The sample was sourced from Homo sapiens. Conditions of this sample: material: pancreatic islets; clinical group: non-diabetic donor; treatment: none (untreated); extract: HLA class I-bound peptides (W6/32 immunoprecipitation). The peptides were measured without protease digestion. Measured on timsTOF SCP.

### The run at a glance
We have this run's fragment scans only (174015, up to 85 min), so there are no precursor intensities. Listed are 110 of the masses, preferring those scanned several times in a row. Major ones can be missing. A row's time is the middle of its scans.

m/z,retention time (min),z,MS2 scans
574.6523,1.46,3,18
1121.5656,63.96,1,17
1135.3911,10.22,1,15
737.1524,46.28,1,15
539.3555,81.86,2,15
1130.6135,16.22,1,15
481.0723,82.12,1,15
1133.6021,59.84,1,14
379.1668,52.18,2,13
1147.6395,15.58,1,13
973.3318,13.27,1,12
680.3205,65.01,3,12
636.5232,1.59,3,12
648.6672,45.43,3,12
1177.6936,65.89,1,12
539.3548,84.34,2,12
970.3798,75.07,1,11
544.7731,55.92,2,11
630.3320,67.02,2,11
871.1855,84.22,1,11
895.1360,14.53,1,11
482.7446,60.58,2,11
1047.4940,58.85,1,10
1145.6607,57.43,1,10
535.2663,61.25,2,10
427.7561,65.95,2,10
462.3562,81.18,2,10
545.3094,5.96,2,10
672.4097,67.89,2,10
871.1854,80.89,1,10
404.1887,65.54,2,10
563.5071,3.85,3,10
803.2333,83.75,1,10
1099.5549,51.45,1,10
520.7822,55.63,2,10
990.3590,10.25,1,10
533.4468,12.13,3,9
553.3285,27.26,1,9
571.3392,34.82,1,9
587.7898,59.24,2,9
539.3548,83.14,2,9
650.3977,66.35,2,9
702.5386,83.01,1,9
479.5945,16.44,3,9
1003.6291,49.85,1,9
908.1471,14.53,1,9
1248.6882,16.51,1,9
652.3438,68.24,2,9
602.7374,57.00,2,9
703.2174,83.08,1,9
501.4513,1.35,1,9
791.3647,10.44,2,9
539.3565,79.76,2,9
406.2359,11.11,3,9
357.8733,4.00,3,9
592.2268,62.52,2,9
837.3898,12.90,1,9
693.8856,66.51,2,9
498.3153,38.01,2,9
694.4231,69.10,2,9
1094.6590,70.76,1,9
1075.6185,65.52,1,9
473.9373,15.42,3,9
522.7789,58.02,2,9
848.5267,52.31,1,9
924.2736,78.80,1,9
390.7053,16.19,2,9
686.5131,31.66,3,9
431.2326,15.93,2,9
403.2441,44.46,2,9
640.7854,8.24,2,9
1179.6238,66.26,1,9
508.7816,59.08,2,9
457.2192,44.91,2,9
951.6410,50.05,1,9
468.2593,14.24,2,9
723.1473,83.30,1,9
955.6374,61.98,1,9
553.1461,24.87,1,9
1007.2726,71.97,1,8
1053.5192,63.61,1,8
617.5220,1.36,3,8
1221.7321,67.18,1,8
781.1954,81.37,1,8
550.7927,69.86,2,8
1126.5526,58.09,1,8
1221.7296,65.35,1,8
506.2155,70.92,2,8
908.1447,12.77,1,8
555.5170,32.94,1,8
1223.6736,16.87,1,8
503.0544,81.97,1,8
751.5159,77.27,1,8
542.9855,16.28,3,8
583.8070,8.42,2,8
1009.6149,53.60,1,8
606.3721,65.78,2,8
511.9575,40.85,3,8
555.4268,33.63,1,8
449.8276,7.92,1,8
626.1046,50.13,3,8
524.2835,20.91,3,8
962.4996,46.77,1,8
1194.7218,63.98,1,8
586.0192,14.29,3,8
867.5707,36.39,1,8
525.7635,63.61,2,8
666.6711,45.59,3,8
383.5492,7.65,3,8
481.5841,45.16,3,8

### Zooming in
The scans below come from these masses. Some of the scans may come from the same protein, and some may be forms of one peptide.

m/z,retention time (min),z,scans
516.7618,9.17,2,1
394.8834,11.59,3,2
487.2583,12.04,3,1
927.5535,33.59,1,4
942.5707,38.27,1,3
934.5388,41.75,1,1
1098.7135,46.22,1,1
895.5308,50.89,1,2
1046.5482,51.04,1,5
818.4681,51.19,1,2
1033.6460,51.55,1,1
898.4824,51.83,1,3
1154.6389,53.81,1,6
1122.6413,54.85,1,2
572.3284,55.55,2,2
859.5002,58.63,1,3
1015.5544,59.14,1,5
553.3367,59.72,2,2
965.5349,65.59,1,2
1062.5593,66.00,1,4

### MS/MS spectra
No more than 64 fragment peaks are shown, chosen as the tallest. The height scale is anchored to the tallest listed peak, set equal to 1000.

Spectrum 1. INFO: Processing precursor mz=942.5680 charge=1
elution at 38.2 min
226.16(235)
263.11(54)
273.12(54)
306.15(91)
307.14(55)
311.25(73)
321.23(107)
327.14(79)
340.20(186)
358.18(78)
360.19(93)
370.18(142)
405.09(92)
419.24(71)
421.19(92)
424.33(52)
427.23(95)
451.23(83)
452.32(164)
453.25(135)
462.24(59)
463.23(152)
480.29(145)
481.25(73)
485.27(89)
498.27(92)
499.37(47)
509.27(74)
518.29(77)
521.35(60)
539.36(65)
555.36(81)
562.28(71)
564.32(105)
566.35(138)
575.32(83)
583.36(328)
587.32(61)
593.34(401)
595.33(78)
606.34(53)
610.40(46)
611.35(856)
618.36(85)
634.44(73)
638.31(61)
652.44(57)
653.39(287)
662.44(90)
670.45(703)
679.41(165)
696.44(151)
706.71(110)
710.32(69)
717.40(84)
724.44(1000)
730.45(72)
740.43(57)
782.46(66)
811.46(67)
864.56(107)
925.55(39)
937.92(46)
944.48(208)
Assigned peaks:
  670.45 y6
  273.12 b3 +ASN
  498.27 b5 +PK
  611.35 b6 +I
  724.44 b7 +L
  811.46 b8 +S
  652.44 y6-H2O
  481.25 b5-NH3
  593.34 b6-H2O
  583.36 a6
  696.44 a7
  925.55 precursor-NH3
  340.20 int(NPK)
  427.23 int(SNPK)
  452.32 int(PKIL)
  539.36 int(PKILS)
Proposed sequence: ASNPKILSL
Confidence: 0.95
Next best: none close
Protein: Pyridoxal phosphate homeostasis protein (PLPBP, O94903)

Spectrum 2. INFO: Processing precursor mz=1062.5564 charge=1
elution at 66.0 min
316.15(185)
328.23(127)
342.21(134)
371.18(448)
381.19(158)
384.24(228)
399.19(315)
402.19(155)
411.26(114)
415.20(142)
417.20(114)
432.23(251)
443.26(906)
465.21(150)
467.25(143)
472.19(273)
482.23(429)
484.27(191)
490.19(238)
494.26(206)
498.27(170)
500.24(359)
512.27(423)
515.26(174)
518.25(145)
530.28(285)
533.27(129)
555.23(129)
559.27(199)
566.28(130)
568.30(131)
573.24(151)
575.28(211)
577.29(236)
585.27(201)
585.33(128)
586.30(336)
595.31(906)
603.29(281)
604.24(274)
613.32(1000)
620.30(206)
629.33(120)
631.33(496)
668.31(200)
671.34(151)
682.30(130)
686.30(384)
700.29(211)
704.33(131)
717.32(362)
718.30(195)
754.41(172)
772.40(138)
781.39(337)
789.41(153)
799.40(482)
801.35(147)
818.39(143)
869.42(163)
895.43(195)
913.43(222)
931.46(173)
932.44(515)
Assigned peaks:
  432.23 y3 +WNL
  533.27 y4 +T
  620.30 y5 +S
  328.23 b3 +TLL
  443.26 b4 +D
  530.28 b5 +S
  631.33 b6 +T
  931.46 b8 +WN
  515.26 y4-H2O
  603.29 y5-NH3
  717.32 y6-H2O
  718.30 y6-NH3
  512.27 b5-H2O
  613.32 b6-H2O
  799.40 b7-H2O
  913.43 b8-H2O
  316.15 int(LDS)
  342.21 int(LLD)
  417.20 int(LDST)
  490.19 int(DSTW)
Proposed sequence: TLLDSTWNL
Confidence: 0.99
Next best: none close
Protein: Peptidyl-prolyl cis-trans isomerase FKBP9 (FKBP9, O95302)

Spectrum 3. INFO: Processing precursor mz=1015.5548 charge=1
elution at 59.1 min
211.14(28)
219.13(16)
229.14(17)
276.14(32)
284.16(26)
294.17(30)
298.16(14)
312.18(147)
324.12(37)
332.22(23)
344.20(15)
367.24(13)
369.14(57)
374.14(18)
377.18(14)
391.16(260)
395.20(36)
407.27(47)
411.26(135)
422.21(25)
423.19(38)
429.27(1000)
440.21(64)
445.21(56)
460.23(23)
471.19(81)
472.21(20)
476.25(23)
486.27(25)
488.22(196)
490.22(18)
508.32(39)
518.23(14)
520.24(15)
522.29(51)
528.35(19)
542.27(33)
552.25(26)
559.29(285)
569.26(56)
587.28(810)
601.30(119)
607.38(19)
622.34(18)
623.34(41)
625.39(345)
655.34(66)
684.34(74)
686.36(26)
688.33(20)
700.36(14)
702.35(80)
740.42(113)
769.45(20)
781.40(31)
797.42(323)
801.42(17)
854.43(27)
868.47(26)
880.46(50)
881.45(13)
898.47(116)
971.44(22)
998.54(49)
Assigned peaks:
  219.13 y2 +TV
  332.22 y3 +L
  429.27 y4 +P
  528.35 y5 +V
  625.39 y6 +P
  740.42 y7 +D
  868.47 y8 +Q
  276.14 b2 +FQ
  391.16 b3 +D
  488.22 b4 +P
  587.28 b5 +V
  684.34 b6 +P
  797.42 b7 +L
  898.47 b8 +T
  411.26 y4-H2O
  607.38 y6-H2O
  471.19 b4-NH3
  880.46 b8-H2O
  881.45 b8-NH3
  559.29 a5
  998.54 precursor-NH3
  211.14 int(PL)
  407.27 int(PVPL)
  440.21 int(QDPV)
  508.32 int(PVPLT)
Proposed sequence: FQDPVPLTV
Confidence: 0.99
Next best: none close
Protein: Transcription intermediary factor 1-alpha (TRIM24, O15164)

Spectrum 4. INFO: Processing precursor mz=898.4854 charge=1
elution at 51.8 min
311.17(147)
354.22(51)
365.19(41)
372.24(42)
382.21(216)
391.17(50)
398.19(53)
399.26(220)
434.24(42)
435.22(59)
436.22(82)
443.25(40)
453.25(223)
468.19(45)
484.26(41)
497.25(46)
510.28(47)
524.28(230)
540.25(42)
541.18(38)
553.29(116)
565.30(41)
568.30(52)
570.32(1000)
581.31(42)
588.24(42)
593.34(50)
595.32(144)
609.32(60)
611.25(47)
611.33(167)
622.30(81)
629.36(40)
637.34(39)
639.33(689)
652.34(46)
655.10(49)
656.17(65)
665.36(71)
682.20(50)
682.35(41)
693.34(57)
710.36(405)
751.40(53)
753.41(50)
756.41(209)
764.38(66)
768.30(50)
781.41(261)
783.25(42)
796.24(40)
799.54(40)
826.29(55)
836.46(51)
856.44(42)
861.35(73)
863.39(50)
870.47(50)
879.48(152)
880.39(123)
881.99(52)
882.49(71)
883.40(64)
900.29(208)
Assigned peaks:
  570.32 y6
  756.41 y7 +W
  540.25 b5
  639.33 b6 +V
  710.36 b7 +A
  781.41 b8 +A
  553.29 y6-NH3
  622.30 b6-NH3
  693.34 b7-NH3
  764.38 b8-NH3
  611.33 a6
  753.41 a8
  311.17 int(PNV)
  382.21 int(PNVA)
  398.19 int(WPN)
  453.25 int(PNVAA)
  497.25 int(WPNV)
Proposed sequence: AAWPNVAAV
Confidence: 0.99
Next best: none close
Protein: Triokinase/FMN cyclase (TKFC, Q3LXA3)

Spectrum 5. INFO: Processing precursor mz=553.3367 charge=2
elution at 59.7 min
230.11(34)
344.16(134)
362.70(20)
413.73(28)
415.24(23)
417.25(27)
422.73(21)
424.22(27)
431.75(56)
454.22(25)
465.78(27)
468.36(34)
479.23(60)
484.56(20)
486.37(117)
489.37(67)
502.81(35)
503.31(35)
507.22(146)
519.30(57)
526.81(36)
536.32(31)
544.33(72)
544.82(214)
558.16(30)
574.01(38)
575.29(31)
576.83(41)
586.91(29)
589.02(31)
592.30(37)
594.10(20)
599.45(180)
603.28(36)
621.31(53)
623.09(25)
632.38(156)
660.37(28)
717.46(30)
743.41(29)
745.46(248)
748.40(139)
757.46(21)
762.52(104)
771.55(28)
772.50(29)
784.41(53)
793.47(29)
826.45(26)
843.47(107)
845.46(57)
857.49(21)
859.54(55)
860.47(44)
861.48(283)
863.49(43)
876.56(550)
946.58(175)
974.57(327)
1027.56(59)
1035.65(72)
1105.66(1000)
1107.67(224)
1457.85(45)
Assigned peaks:
  486.37 y4
  599.45 y5 +L
  762.52 y6 +Y
  876.56 y7 +N
  502.81 y8 2+ +Q
  230.11 b2 +TQ
  344.16 b3 +N
  507.22 b4 +Y
  748.40 b6 +LK
  861.48 b7 +L
  974.57 b8 +L
  468.36 y4-H2O
  859.54 y7-NH3
  603.28 b5-NH3
  843.47 b7-H2O
  422.73 b7-NH3 2+
  479.23 a4
  946.58 a8
  544.33 precursor-H2O 2+
  544.82 precursor-NH3 2+
  1105.66 precursor
  519.30 int(NYLK)
  503.31 y8 2+ isotope
Proposed sequence: TQNYLKLLL
Confidence: 0.99
Next best: none close
Protein: Phosphatidylinositol-3,5-bisphosphate 3-phosphatase MTMR14 (MTMR14, Q8NCE2)

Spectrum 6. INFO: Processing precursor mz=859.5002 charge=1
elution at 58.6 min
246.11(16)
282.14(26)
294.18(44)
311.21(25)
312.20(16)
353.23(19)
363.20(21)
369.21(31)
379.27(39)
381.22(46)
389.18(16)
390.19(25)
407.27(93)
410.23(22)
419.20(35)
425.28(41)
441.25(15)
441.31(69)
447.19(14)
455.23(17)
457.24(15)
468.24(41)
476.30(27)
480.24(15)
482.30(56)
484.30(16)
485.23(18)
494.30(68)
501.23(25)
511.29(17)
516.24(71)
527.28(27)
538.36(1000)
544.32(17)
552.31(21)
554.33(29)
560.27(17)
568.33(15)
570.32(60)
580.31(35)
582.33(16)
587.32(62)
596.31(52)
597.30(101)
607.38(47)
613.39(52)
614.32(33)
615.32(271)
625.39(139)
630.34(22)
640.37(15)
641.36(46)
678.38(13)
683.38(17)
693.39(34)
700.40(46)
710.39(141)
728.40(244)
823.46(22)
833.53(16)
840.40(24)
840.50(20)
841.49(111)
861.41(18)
Assigned peaks:
  441.31 y4
  538.36 y5 +P
  625.39 y6 +S
  419.20 b4
  516.24 b5 +P
  615.32 b6 +V
  728.40 b7 +I
  607.38 y6-H2O
  597.30 b6-H2O
  710.39 b7-H2O
  587.32 a6
  700.40 a7
  841.49 precursor-H2O
  282.14 int(SPP)
  294.18 int(PPV)
  381.22 int(SPPV)
  407.27 int(PPVI)
Proposed sequence: FSSPPVIL
Confidence: 0.99
Next best: none close
Protein: Major prion protein (PRNP, P04156)

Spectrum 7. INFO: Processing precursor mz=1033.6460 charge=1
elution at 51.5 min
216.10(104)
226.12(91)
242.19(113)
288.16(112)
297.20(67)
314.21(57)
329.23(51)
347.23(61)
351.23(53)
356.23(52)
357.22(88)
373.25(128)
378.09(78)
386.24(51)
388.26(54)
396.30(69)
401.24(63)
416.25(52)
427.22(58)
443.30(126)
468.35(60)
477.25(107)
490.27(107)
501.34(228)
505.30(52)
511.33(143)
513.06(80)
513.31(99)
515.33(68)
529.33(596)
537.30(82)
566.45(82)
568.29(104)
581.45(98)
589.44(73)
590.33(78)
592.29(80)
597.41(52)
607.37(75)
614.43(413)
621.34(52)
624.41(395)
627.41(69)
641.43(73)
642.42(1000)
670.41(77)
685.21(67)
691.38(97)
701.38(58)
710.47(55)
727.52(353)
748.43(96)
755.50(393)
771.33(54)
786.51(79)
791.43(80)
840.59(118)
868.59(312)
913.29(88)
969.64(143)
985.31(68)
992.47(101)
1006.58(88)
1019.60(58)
Assigned peaks:
  505.30 y4
  242.19 b2 +KL
  416.25 b4 +SS
  529.33 b5 +L
  642.42 b6 +I
  755.50 b7 +I
  868.59 b8 +L
  641.43 y6-CH4SO
  511.33 b5-H2O
  624.41 b6-H2O
  501.34 a5
  614.43 a6
  727.52 a7
  840.59 a8
  969.64 precursor-CH4SO
  288.16 int(LSS)
  314.21 int(SLI)
  401.24 int(LSSL)
Proposed sequence: KLSSLIILM(+15.99)
Confidence: 0.99
Next best: none close
Protein: Serpin H1 (SERPINH1, P50454)

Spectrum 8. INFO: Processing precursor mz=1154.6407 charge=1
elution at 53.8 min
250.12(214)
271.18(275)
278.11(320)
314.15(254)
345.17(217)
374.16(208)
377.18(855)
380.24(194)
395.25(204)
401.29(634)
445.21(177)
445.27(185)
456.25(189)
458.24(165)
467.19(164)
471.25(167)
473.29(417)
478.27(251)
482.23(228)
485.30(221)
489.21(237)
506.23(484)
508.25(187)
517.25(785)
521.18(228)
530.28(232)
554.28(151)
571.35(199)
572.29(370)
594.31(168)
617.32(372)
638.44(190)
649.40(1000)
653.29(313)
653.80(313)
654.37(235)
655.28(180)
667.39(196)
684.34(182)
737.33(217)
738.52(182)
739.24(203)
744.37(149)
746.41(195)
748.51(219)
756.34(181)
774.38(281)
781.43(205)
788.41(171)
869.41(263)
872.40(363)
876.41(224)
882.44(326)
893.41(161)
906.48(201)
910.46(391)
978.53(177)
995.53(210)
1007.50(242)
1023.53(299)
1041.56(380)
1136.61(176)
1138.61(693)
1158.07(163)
Assigned peaks:
  401.29 y3 +RIL
  649.40 y5 +FT
  278.11 b2 +NY
  377.18 b3 +V
  506.23 b4 +E
  653.29 b5 +F
  910.46 b7 +TR
  1023.53 b8 +I
  893.41 b7-NH3
  250.12 a2
  882.44 a7
  995.53 a8
  1136.61 precursor-H2O
Proposed sequence: NYVEFTRIL
Confidence: 0.99
Next best: none close
Protein: Myosin regulatory light polypeptide 9 (MYL9, P24844)

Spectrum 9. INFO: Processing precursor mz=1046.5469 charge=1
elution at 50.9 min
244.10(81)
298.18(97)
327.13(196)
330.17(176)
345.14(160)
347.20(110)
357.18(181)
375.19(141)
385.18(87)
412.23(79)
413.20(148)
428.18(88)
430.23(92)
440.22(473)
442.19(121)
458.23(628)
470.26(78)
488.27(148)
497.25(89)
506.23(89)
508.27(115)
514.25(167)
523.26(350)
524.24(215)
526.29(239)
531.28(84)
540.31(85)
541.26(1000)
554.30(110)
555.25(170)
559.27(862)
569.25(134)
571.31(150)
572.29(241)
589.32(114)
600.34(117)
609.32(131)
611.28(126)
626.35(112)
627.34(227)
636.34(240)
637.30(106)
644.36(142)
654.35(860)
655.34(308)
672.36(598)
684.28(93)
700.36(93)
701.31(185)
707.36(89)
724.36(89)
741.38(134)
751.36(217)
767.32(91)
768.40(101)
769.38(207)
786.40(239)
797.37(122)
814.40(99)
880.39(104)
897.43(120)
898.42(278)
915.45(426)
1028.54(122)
Assigned peaks:
  375.19 y3 +NEL
  488.27 y4 +L
  589.32 y5 +T
  330.17 b3 +TLD
  458.23 b4 +Q
  559.27 b5 +T
  672.36 b6 +L
  786.40 b7 +N
  915.45 b8 +E
  357.18 y3-H2O
  470.26 y4-H2O
  571.31 y5-H2O
  572.29 y5-NH3
  700.36 y6-NH3
  814.40 y7-H2O
  440.22 b4-H2O
  541.26 b5-H2O
  654.35 b6-H2O
  655.34 b6-NH3
  768.40 b7-H2O
  769.38 b7-NH3
  897.43 b8-H2O
  898.42 b8-NH3
  430.23 a4
  531.28 a5
  644.36 a6
  1028.54 precursor-H2O
  244.10 int(DQ)
  327.13 int(DQT-H2O)
  345.14 int(DQT)
Proposed sequence: TLDQTLNEL
Confidence: 0.99
Next best: none close
Protein: Tropomyosin alpha-4 chain (TPM4, P67936)

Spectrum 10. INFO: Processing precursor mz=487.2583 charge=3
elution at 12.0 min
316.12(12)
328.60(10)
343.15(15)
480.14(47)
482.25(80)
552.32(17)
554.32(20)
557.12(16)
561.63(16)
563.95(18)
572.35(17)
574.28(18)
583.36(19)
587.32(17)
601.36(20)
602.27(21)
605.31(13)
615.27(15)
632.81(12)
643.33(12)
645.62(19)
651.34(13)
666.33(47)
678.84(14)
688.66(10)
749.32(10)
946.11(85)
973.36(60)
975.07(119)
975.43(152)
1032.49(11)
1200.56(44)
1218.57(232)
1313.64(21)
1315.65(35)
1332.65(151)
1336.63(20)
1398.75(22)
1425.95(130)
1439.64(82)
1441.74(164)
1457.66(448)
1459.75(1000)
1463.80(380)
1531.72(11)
Assigned peaks:
  554.32 y4
  1032.49 y8
  1218.57 y9 +W
  666.33 y10 2+ +L
  1313.64 b10
  1200.56 y9-H2O
  1459.75 precursor
Proposed sequence: KLWGEEYNRHK
Confidence: 0.90
Next best: none close
Protein: Eukaryotic elongation factor 2 kinase (EEF2K, O00418)

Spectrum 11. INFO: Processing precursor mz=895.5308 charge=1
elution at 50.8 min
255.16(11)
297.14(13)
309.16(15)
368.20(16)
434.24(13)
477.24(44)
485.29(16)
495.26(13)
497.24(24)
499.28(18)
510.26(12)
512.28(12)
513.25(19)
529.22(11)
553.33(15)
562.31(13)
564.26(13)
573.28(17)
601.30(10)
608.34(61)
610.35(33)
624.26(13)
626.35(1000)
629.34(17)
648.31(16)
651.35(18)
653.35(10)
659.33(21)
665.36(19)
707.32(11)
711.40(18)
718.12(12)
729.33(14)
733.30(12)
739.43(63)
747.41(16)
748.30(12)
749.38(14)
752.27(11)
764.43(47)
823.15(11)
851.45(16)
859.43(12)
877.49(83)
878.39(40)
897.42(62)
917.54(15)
Assigned peaks:
  626.35 y6
  739.43 y7 +I
  665.36 b7
  764.43 b8 +V
  512.28 y5-NH3
  608.34 y6-H2O
  648.31 b7-NH3
  747.41 b8-NH3
  877.49 precursor-H2O
  309.16 int(PPN)
  495.26 int(PPNSV)
Proposed sequence: GVIPPNSVL
Confidence: 0.95
Next best: none close
Protein: Peptidyl-prolyl cis-trans isomerase FKBP9 (FKBP9, O95302)

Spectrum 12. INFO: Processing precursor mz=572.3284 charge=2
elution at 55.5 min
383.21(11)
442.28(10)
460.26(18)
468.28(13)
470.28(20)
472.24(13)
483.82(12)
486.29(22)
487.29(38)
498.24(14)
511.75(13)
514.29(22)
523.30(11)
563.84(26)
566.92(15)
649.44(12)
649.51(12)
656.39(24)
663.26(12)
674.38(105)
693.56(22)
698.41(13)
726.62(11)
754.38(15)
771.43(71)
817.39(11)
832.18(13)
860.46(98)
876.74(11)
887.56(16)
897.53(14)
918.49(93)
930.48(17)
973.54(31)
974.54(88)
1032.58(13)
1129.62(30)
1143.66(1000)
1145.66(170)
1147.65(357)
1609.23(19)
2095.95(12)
Assigned peaks:
  674.38 y6
  860.46 y7 +W
  470.28 b4
  698.41 b6 +DL
  442.28 a4
  1143.66 precursor
Proposed sequence: LLGWDLNLSL
Confidence: 0.80
Next best: none close
Protein: Putative transcript Y 13 protein (TTTY13, Q9BZ97), if the peptide is right

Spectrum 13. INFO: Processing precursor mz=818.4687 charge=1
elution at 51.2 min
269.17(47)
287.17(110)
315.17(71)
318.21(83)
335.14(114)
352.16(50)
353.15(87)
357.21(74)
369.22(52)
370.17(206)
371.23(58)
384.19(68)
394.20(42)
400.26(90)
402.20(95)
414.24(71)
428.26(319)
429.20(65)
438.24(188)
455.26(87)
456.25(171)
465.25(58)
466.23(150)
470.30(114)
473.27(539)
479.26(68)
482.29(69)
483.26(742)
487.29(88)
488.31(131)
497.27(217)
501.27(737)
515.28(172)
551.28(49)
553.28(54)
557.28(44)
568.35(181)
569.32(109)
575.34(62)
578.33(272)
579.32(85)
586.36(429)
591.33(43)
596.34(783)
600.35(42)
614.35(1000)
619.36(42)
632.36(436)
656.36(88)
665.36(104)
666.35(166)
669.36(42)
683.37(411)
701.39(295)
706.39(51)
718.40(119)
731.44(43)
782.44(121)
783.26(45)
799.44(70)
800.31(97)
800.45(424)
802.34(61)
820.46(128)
Assigned peaks:
  318.21 y3 +LSV
  488.31 y5 +GL
  575.34 y6 +S
  632.36 y7 +G
  731.44 y8 +V
  501.27 b6
  614.35 b7 +L
  701.39 b8 +S
  470.30 y5-H2O
  370.17 b5-H2O
  483.26 b6-H2O
  596.34 b7-H2O
  683.37 b8-H2O
  473.27 a6
  586.36 a7
  800.45 precursor-H2O
  315.17 int(GSGL)
  371.23 int(SGLL)
Proposed sequence: SVGSGLLSV
Confidence: 0.85
Next best: SGEKVISV [0.10]
The fragments do not clearly separate these candidates.
Protein: Keratinocyte-associated protein 3 (KRTCAP3, Q53RY4) (or a close relative)

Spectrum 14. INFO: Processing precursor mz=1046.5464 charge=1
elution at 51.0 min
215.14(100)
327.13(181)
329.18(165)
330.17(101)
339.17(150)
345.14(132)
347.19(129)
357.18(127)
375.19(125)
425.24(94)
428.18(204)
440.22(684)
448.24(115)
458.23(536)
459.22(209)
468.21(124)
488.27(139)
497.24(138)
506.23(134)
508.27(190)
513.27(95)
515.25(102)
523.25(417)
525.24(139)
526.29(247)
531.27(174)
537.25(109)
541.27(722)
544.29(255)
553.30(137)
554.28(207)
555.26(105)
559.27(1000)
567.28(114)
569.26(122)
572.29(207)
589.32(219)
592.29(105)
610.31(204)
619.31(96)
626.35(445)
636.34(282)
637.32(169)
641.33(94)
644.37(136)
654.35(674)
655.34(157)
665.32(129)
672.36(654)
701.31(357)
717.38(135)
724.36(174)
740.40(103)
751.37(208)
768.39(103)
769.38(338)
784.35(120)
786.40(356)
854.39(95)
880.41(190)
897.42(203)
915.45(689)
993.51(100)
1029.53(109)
Same precursor as scan 9 and at about the same time. Shared peaks include scan 9's b4, b5, b6, b7, b8, y3, y4 and y5.
Assigned peaks:
  375.19 y3 +NEL
  488.27 y4 +L
  589.32 y5 +T
  717.38 y6 +Q
  215.14 b2 +TL
  330.17 b3 +D
  458.23 b4 +Q
  559.27 b5 +T
  672.36 b6 +L
  786.40 b7 +N
  915.45 b8 +E
  357.18 y3-H2O
  572.29 y5-NH3
  440.22 b4-H2O
  541.27 b5-H2O
  654.35 b6-H2O
  768.39 b7-H2O
  769.38 b7-NH3
  531.27 a5
  644.37 a6
  1029.53 precursor-NH3
  327.13 int(DQT-H2O)
  329.18 int(TLN)
  345.14 int(DQT)
  655.34 b6-H2O isotope
Proposed sequence: TLDQTLNEL
Confidence: 0.99
Next best: none close
Protein: Tropomyosin alpha-4 chain (TPM4, P67936)

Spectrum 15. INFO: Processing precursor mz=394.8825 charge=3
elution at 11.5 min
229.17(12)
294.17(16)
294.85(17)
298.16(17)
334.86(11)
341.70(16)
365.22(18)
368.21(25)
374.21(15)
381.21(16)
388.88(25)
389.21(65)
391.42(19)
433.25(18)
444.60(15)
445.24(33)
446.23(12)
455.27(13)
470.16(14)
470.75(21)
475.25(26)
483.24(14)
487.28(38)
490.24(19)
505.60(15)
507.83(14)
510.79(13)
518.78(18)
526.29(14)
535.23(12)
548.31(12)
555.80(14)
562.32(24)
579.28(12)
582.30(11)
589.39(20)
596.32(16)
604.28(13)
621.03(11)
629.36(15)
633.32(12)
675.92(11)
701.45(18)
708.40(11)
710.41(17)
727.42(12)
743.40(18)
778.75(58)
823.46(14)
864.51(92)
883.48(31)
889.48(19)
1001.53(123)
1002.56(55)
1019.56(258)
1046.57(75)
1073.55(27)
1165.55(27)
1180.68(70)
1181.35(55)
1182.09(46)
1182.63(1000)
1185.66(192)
Assigned peaks:
  475.25 y3 +RHY
  368.21 y5 2+ +FL
  889.48 y7 +PG
  445.24 y7 2+
  294.17 b2 +HR
  298.16 b5 2+ +PGF
  708.40 b6 +L
  864.51 b7 +R
  374.21 b3-NH3
  388.88 precursor-H2O 3+
  389.21 precursor-NH3 3+
  1182.63 precursor
Proposed sequence: HRPGFLRHY
Confidence: 0.99
Next best: none close
Protein: Zinc finger protein 264 (ZNF264, O43296)

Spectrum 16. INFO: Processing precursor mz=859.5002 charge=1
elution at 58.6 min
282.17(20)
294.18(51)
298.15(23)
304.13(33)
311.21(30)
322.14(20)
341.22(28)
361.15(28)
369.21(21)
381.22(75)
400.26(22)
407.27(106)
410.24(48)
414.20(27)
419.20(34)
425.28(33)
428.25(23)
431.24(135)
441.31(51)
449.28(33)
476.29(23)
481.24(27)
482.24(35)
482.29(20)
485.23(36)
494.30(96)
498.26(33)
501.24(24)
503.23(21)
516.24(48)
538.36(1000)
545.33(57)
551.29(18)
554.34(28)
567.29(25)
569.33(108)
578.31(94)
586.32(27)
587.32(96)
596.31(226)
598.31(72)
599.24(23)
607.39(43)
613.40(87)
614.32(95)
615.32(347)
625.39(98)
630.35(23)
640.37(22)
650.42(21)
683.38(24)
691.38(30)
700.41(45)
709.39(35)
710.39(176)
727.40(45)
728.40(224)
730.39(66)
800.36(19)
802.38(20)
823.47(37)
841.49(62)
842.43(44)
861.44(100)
The same precursor as scan 6 and at about the same time. Recurring here: scan 6's b4, b5, b6, b7, y4, y5 and y6.
Assigned peaks:
  441.31 y4
  538.36 y5 +P
  625.39 y6 +S
  322.14 b3 +FSS
  419.20 b4 +P
  516.24 b5 +P
  615.32 b6 +V
  728.40 b7 +I
  607.39 y6-H2O
  710.39 b7-H2O
  587.32 a6
  700.41 a7
  841.49 precursor-H2O
  294.18 int(PPV)
  381.22 int(SPPV)
  407.27 int(PPVI)
Proposed sequence: FSSPPVIL
Confidence: 0.99
Next best: none close
Protein: Major prion protein (PRNP, P04156)

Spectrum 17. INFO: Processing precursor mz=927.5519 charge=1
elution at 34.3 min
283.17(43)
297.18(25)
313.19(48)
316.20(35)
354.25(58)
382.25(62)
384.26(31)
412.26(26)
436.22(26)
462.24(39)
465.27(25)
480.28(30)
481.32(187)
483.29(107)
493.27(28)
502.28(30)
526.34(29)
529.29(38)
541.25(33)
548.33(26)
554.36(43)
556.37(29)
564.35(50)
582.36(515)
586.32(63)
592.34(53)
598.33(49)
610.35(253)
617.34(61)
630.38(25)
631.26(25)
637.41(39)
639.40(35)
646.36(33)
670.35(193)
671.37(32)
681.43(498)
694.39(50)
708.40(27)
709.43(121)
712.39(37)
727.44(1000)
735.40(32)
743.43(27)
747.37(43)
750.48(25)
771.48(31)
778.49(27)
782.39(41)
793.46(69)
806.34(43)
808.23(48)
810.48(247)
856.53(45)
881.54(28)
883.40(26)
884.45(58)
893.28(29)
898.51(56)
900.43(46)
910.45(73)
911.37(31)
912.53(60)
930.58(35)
Assigned peaks:
  502.28 y5
  630.38 y6 +K
  727.44 y7 +P
  483.29 b5
  582.36 b6 +V
  681.43 b7 +V
  810.48 b8 +E
  709.43 y7-H2O
  465.27 b5-H2O
  564.35 b6-H2O
  793.46 b8-NH3
  554.36 a6
  382.25 int(PKGV)
  384.26 int(KGVV)
  481.32 int(PKGVV)
  610.35 int(PKGVVE)
Proposed sequence: SLPKGVVEV
Confidence: 0.95
Next best: none close
Protein: Serpin H1 (SERPINH1, P50454)

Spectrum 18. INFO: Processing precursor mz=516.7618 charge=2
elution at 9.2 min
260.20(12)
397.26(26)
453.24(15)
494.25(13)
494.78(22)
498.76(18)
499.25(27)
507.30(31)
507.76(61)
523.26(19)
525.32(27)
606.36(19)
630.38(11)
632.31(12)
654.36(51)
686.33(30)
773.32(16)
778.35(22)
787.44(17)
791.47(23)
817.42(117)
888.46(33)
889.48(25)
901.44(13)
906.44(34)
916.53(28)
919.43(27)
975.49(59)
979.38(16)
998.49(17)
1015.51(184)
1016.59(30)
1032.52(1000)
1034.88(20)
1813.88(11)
Assigned peaks:
  260.20 y2 +KI
  397.26 y3 +H
  525.32 y4 +Q
  654.36 y5 +E
  817.42 y6 +Y
  888.46 y7 +A
  975.49 y8 +S
  773.32 b7
  507.30 y4-H2O
  507.76 precursor-H2O 2+
  1032.52 precursor
  889.48 y7 isotope
Proposed sequence: GSAYEQHKI
Confidence: 0.99
Next best: none close
Protein: Inositol 1,4,5-trisphosphate receptor-interacting protein-like 2 (ITPRIPL2, Q3MIP1)

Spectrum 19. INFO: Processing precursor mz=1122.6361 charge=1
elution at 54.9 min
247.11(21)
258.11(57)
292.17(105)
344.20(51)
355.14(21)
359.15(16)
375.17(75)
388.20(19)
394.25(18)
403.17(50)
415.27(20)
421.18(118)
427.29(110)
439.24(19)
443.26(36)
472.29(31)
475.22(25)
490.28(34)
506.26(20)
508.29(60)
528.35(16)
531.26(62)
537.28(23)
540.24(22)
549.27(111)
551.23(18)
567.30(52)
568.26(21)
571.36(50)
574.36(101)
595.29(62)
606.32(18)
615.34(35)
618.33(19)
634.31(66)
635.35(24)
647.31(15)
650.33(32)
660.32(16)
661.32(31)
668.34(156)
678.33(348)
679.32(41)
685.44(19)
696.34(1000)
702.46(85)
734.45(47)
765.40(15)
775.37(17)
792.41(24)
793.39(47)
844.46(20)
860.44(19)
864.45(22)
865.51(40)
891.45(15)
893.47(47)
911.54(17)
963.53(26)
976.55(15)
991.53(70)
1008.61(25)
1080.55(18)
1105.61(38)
Assigned peaks:
  427.29 y4
  574.36 y5 +F
  702.46 y6 +K
  865.51 y7 +Y
  258.11 b2 +EQ
  421.18 b3 +Y
  549.27 b4 +K
  696.34 b5 +F
  793.39 b6 +P
  991.53 b8 +VV
  685.44 y6-NH3
  976.55 y8-NH3
  531.26 b4-H2O
  678.33 b5-H2O
  679.32 b5-NH3
  775.37 b6-H2O
  668.34 a5
  765.40 a6
  963.53 a8
  1105.61 precursor-NH3
  292.17 int(YK)
  344.20 int(FPV)
  439.24 int(YKF)
  443.26 int(FPVV)
  472.29 int(KFPV)
  567.30 int(QYKF)
Proposed sequence: EQYKFPVVI
Confidence: 0.99
Next best: none close
Protein: dTDP-D-glucose 4,6-dehydratase (TGDS, O95455)

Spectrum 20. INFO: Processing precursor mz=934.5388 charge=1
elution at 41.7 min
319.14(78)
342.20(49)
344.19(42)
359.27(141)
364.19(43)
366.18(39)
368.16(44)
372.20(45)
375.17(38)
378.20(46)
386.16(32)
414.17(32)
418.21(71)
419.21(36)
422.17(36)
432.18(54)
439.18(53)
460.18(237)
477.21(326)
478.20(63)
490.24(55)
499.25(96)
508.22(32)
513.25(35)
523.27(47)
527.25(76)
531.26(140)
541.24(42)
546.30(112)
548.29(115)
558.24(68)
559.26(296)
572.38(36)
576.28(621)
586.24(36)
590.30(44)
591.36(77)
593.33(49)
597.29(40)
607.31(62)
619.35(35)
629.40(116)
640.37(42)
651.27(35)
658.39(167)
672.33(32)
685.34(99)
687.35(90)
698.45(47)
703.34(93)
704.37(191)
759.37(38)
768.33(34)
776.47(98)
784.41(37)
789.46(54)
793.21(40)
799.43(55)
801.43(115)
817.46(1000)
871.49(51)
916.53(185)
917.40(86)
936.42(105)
Assigned peaks:
  359.27 y3 +KLV
  572.38 y5 +NV
  629.40 y6 +G
  776.47 y7 +F
  477.21 b5
  576.28 b6 +V
  704.37 b7 +K
  817.46 b8 +L
  460.18 b5-NH3
  559.26 b6-NH3
  687.35 b7-NH3
  548.29 a6
  789.46 a8
  916.53 precursor-H2O
  319.14 int(FGN)
  418.21 int(FGNV)
  419.21 int(FGNV) isotope
  478.20 b5 isotope
Proposed sequence: SAFGNVKLV
Confidence: 0.99
Next best: none close
Protein: Rho-related BTB domain-containing protein 3 (RHOBTB3, O94955)

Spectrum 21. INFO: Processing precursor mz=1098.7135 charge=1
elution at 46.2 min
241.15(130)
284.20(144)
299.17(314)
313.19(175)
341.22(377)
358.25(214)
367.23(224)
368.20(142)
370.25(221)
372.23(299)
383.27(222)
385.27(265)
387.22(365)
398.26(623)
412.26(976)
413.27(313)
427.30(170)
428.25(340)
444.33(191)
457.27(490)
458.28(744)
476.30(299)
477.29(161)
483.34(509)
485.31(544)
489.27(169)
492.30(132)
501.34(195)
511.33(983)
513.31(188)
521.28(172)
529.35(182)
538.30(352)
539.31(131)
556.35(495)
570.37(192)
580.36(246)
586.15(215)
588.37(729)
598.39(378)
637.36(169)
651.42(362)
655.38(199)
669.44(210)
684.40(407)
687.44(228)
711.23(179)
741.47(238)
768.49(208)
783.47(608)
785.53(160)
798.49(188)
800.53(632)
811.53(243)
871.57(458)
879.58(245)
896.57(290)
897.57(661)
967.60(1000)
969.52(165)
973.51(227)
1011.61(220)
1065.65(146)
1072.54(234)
Assigned peaks:
  444.33 y4
  501.34 y5 +G
  588.37 y6 +S
  687.44 y7 +V
  800.53 y8 +L
  871.57 y9 +A
  299.17 b3 +VQA
  412.26 b4 +L
  511.33 b5 +V
  655.38 b7 +SG
  783.47 b8 +K
  896.57 b9 +L
  967.60 b10 +A
  570.37 y6-H2O
  669.44 y7-H2O
  580.36 b6-H2O
  637.36 b7-H2O
  483.34 a5
  284.20 int(ALV)
  313.19 int(QAL)
  370.25 int(GKLA)
  372.23 int(VSGK)
  413.27 b4 isotope
Proposed sequence: VQALVSGKLAL
Confidence: 0.90
Next best: none close
Protein: 26S proteasome non-ATPase regulatory subunit 11 (PSMD11, O00231)

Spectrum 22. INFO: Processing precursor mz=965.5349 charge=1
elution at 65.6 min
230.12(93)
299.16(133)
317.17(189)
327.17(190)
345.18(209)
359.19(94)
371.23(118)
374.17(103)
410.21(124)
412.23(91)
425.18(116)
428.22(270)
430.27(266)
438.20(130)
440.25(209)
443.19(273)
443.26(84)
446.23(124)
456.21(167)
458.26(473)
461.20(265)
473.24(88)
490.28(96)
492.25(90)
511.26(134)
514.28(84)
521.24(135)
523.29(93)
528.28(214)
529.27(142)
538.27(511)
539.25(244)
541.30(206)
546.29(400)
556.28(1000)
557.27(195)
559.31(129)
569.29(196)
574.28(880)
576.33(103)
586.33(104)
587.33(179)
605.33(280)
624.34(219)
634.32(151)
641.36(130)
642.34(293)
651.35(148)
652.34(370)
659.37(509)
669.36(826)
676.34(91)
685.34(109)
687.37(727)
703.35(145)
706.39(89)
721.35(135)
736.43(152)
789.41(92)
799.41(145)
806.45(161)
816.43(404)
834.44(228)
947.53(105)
Assigned peaks:
  736.43 y7
  230.12 b2 +TQ
  374.17 b4 +SG
  461.20 b5 +S
  574.28 b6 +L
  687.37 b7 +L
  834.44 b8 +F
  443.19 b5-H2O
  556.28 b6-H2O
  669.36 b7-H2O
  816.43 b8-H2O
  546.29 a6
  659.37 a7
  806.45 a8
  947.53 precursor-H2O
  345.18 int(SGSL)
  371.23 int(GSLL)
  557.27 b6-H2O isotope
Proposed sequence: TQSGSLLFI
Confidence: 0.99
Next best: none close
Protein: Serpin H1 (SERPINH1, P50454)

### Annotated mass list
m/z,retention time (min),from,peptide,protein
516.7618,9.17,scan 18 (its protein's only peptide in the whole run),GSAYEQHKI,ITPRIPL2 (rests on one peptide)
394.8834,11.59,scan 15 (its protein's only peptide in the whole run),HRPGFLRHY,ZNF264 (rests on one peptide)
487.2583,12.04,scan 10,KLWGEEYNRHK,EEF2K
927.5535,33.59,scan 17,SLPKGVVEV,SERPINH1
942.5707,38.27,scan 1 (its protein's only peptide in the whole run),ASNPKILSL,PLPBP (rests on one peptide)
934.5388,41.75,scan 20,SAFGNVKLV,RHOBTB3
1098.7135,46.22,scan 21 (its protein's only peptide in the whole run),VQALVSGKLAL,PSMD11 (rests on one peptide)
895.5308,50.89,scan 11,GVIPPNSVL,FKBP9
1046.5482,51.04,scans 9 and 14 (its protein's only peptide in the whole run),TLDQTLNEL,TPM4 (rests on one peptide)
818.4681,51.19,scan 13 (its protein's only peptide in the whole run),SVGSGLLSV,KRTCAP3 (or a close relative) (rests on one peptide)
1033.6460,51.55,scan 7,KLSSLIILM(+15.99),SERPINH1
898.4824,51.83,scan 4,AAWPNVAAV,TKFC
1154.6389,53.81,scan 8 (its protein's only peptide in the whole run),NYVEFTRIL,MYL9 (rests on one peptide)
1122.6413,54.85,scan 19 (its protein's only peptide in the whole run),EQYKFPVVI,TGDS (rests on one peptide)
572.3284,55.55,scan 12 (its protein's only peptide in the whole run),LLGWDLNLSL (uncertain),"TTTY13, if the peptide is right (rests on one peptide)"
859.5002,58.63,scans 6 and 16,FSSPPVIL,PRNP
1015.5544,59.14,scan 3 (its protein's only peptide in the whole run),FQDPVPLTV,TRIM24 (rests on one peptide)
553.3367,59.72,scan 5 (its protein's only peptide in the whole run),TQNYLKLLL,MTMR14 (rests on one peptide)
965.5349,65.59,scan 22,TQSGSLLFI,SERPINH1
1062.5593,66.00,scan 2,TLLDSTWNL,FKBP9

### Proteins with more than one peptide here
- Scans 2 and 11: 2 peptides of Peptidyl-prolyl cis-trans isomerase FKBP9 (FKBP9, O95302). These scans cover residues 124-132 and 404-412 of its 570 residues.
- Scans 7, 17 and 22: 3 peptides of Serpin H1 (SERPINH1, P50454). These scans cover residues 263-271, 305-313 and 395-403 of its 418 residues.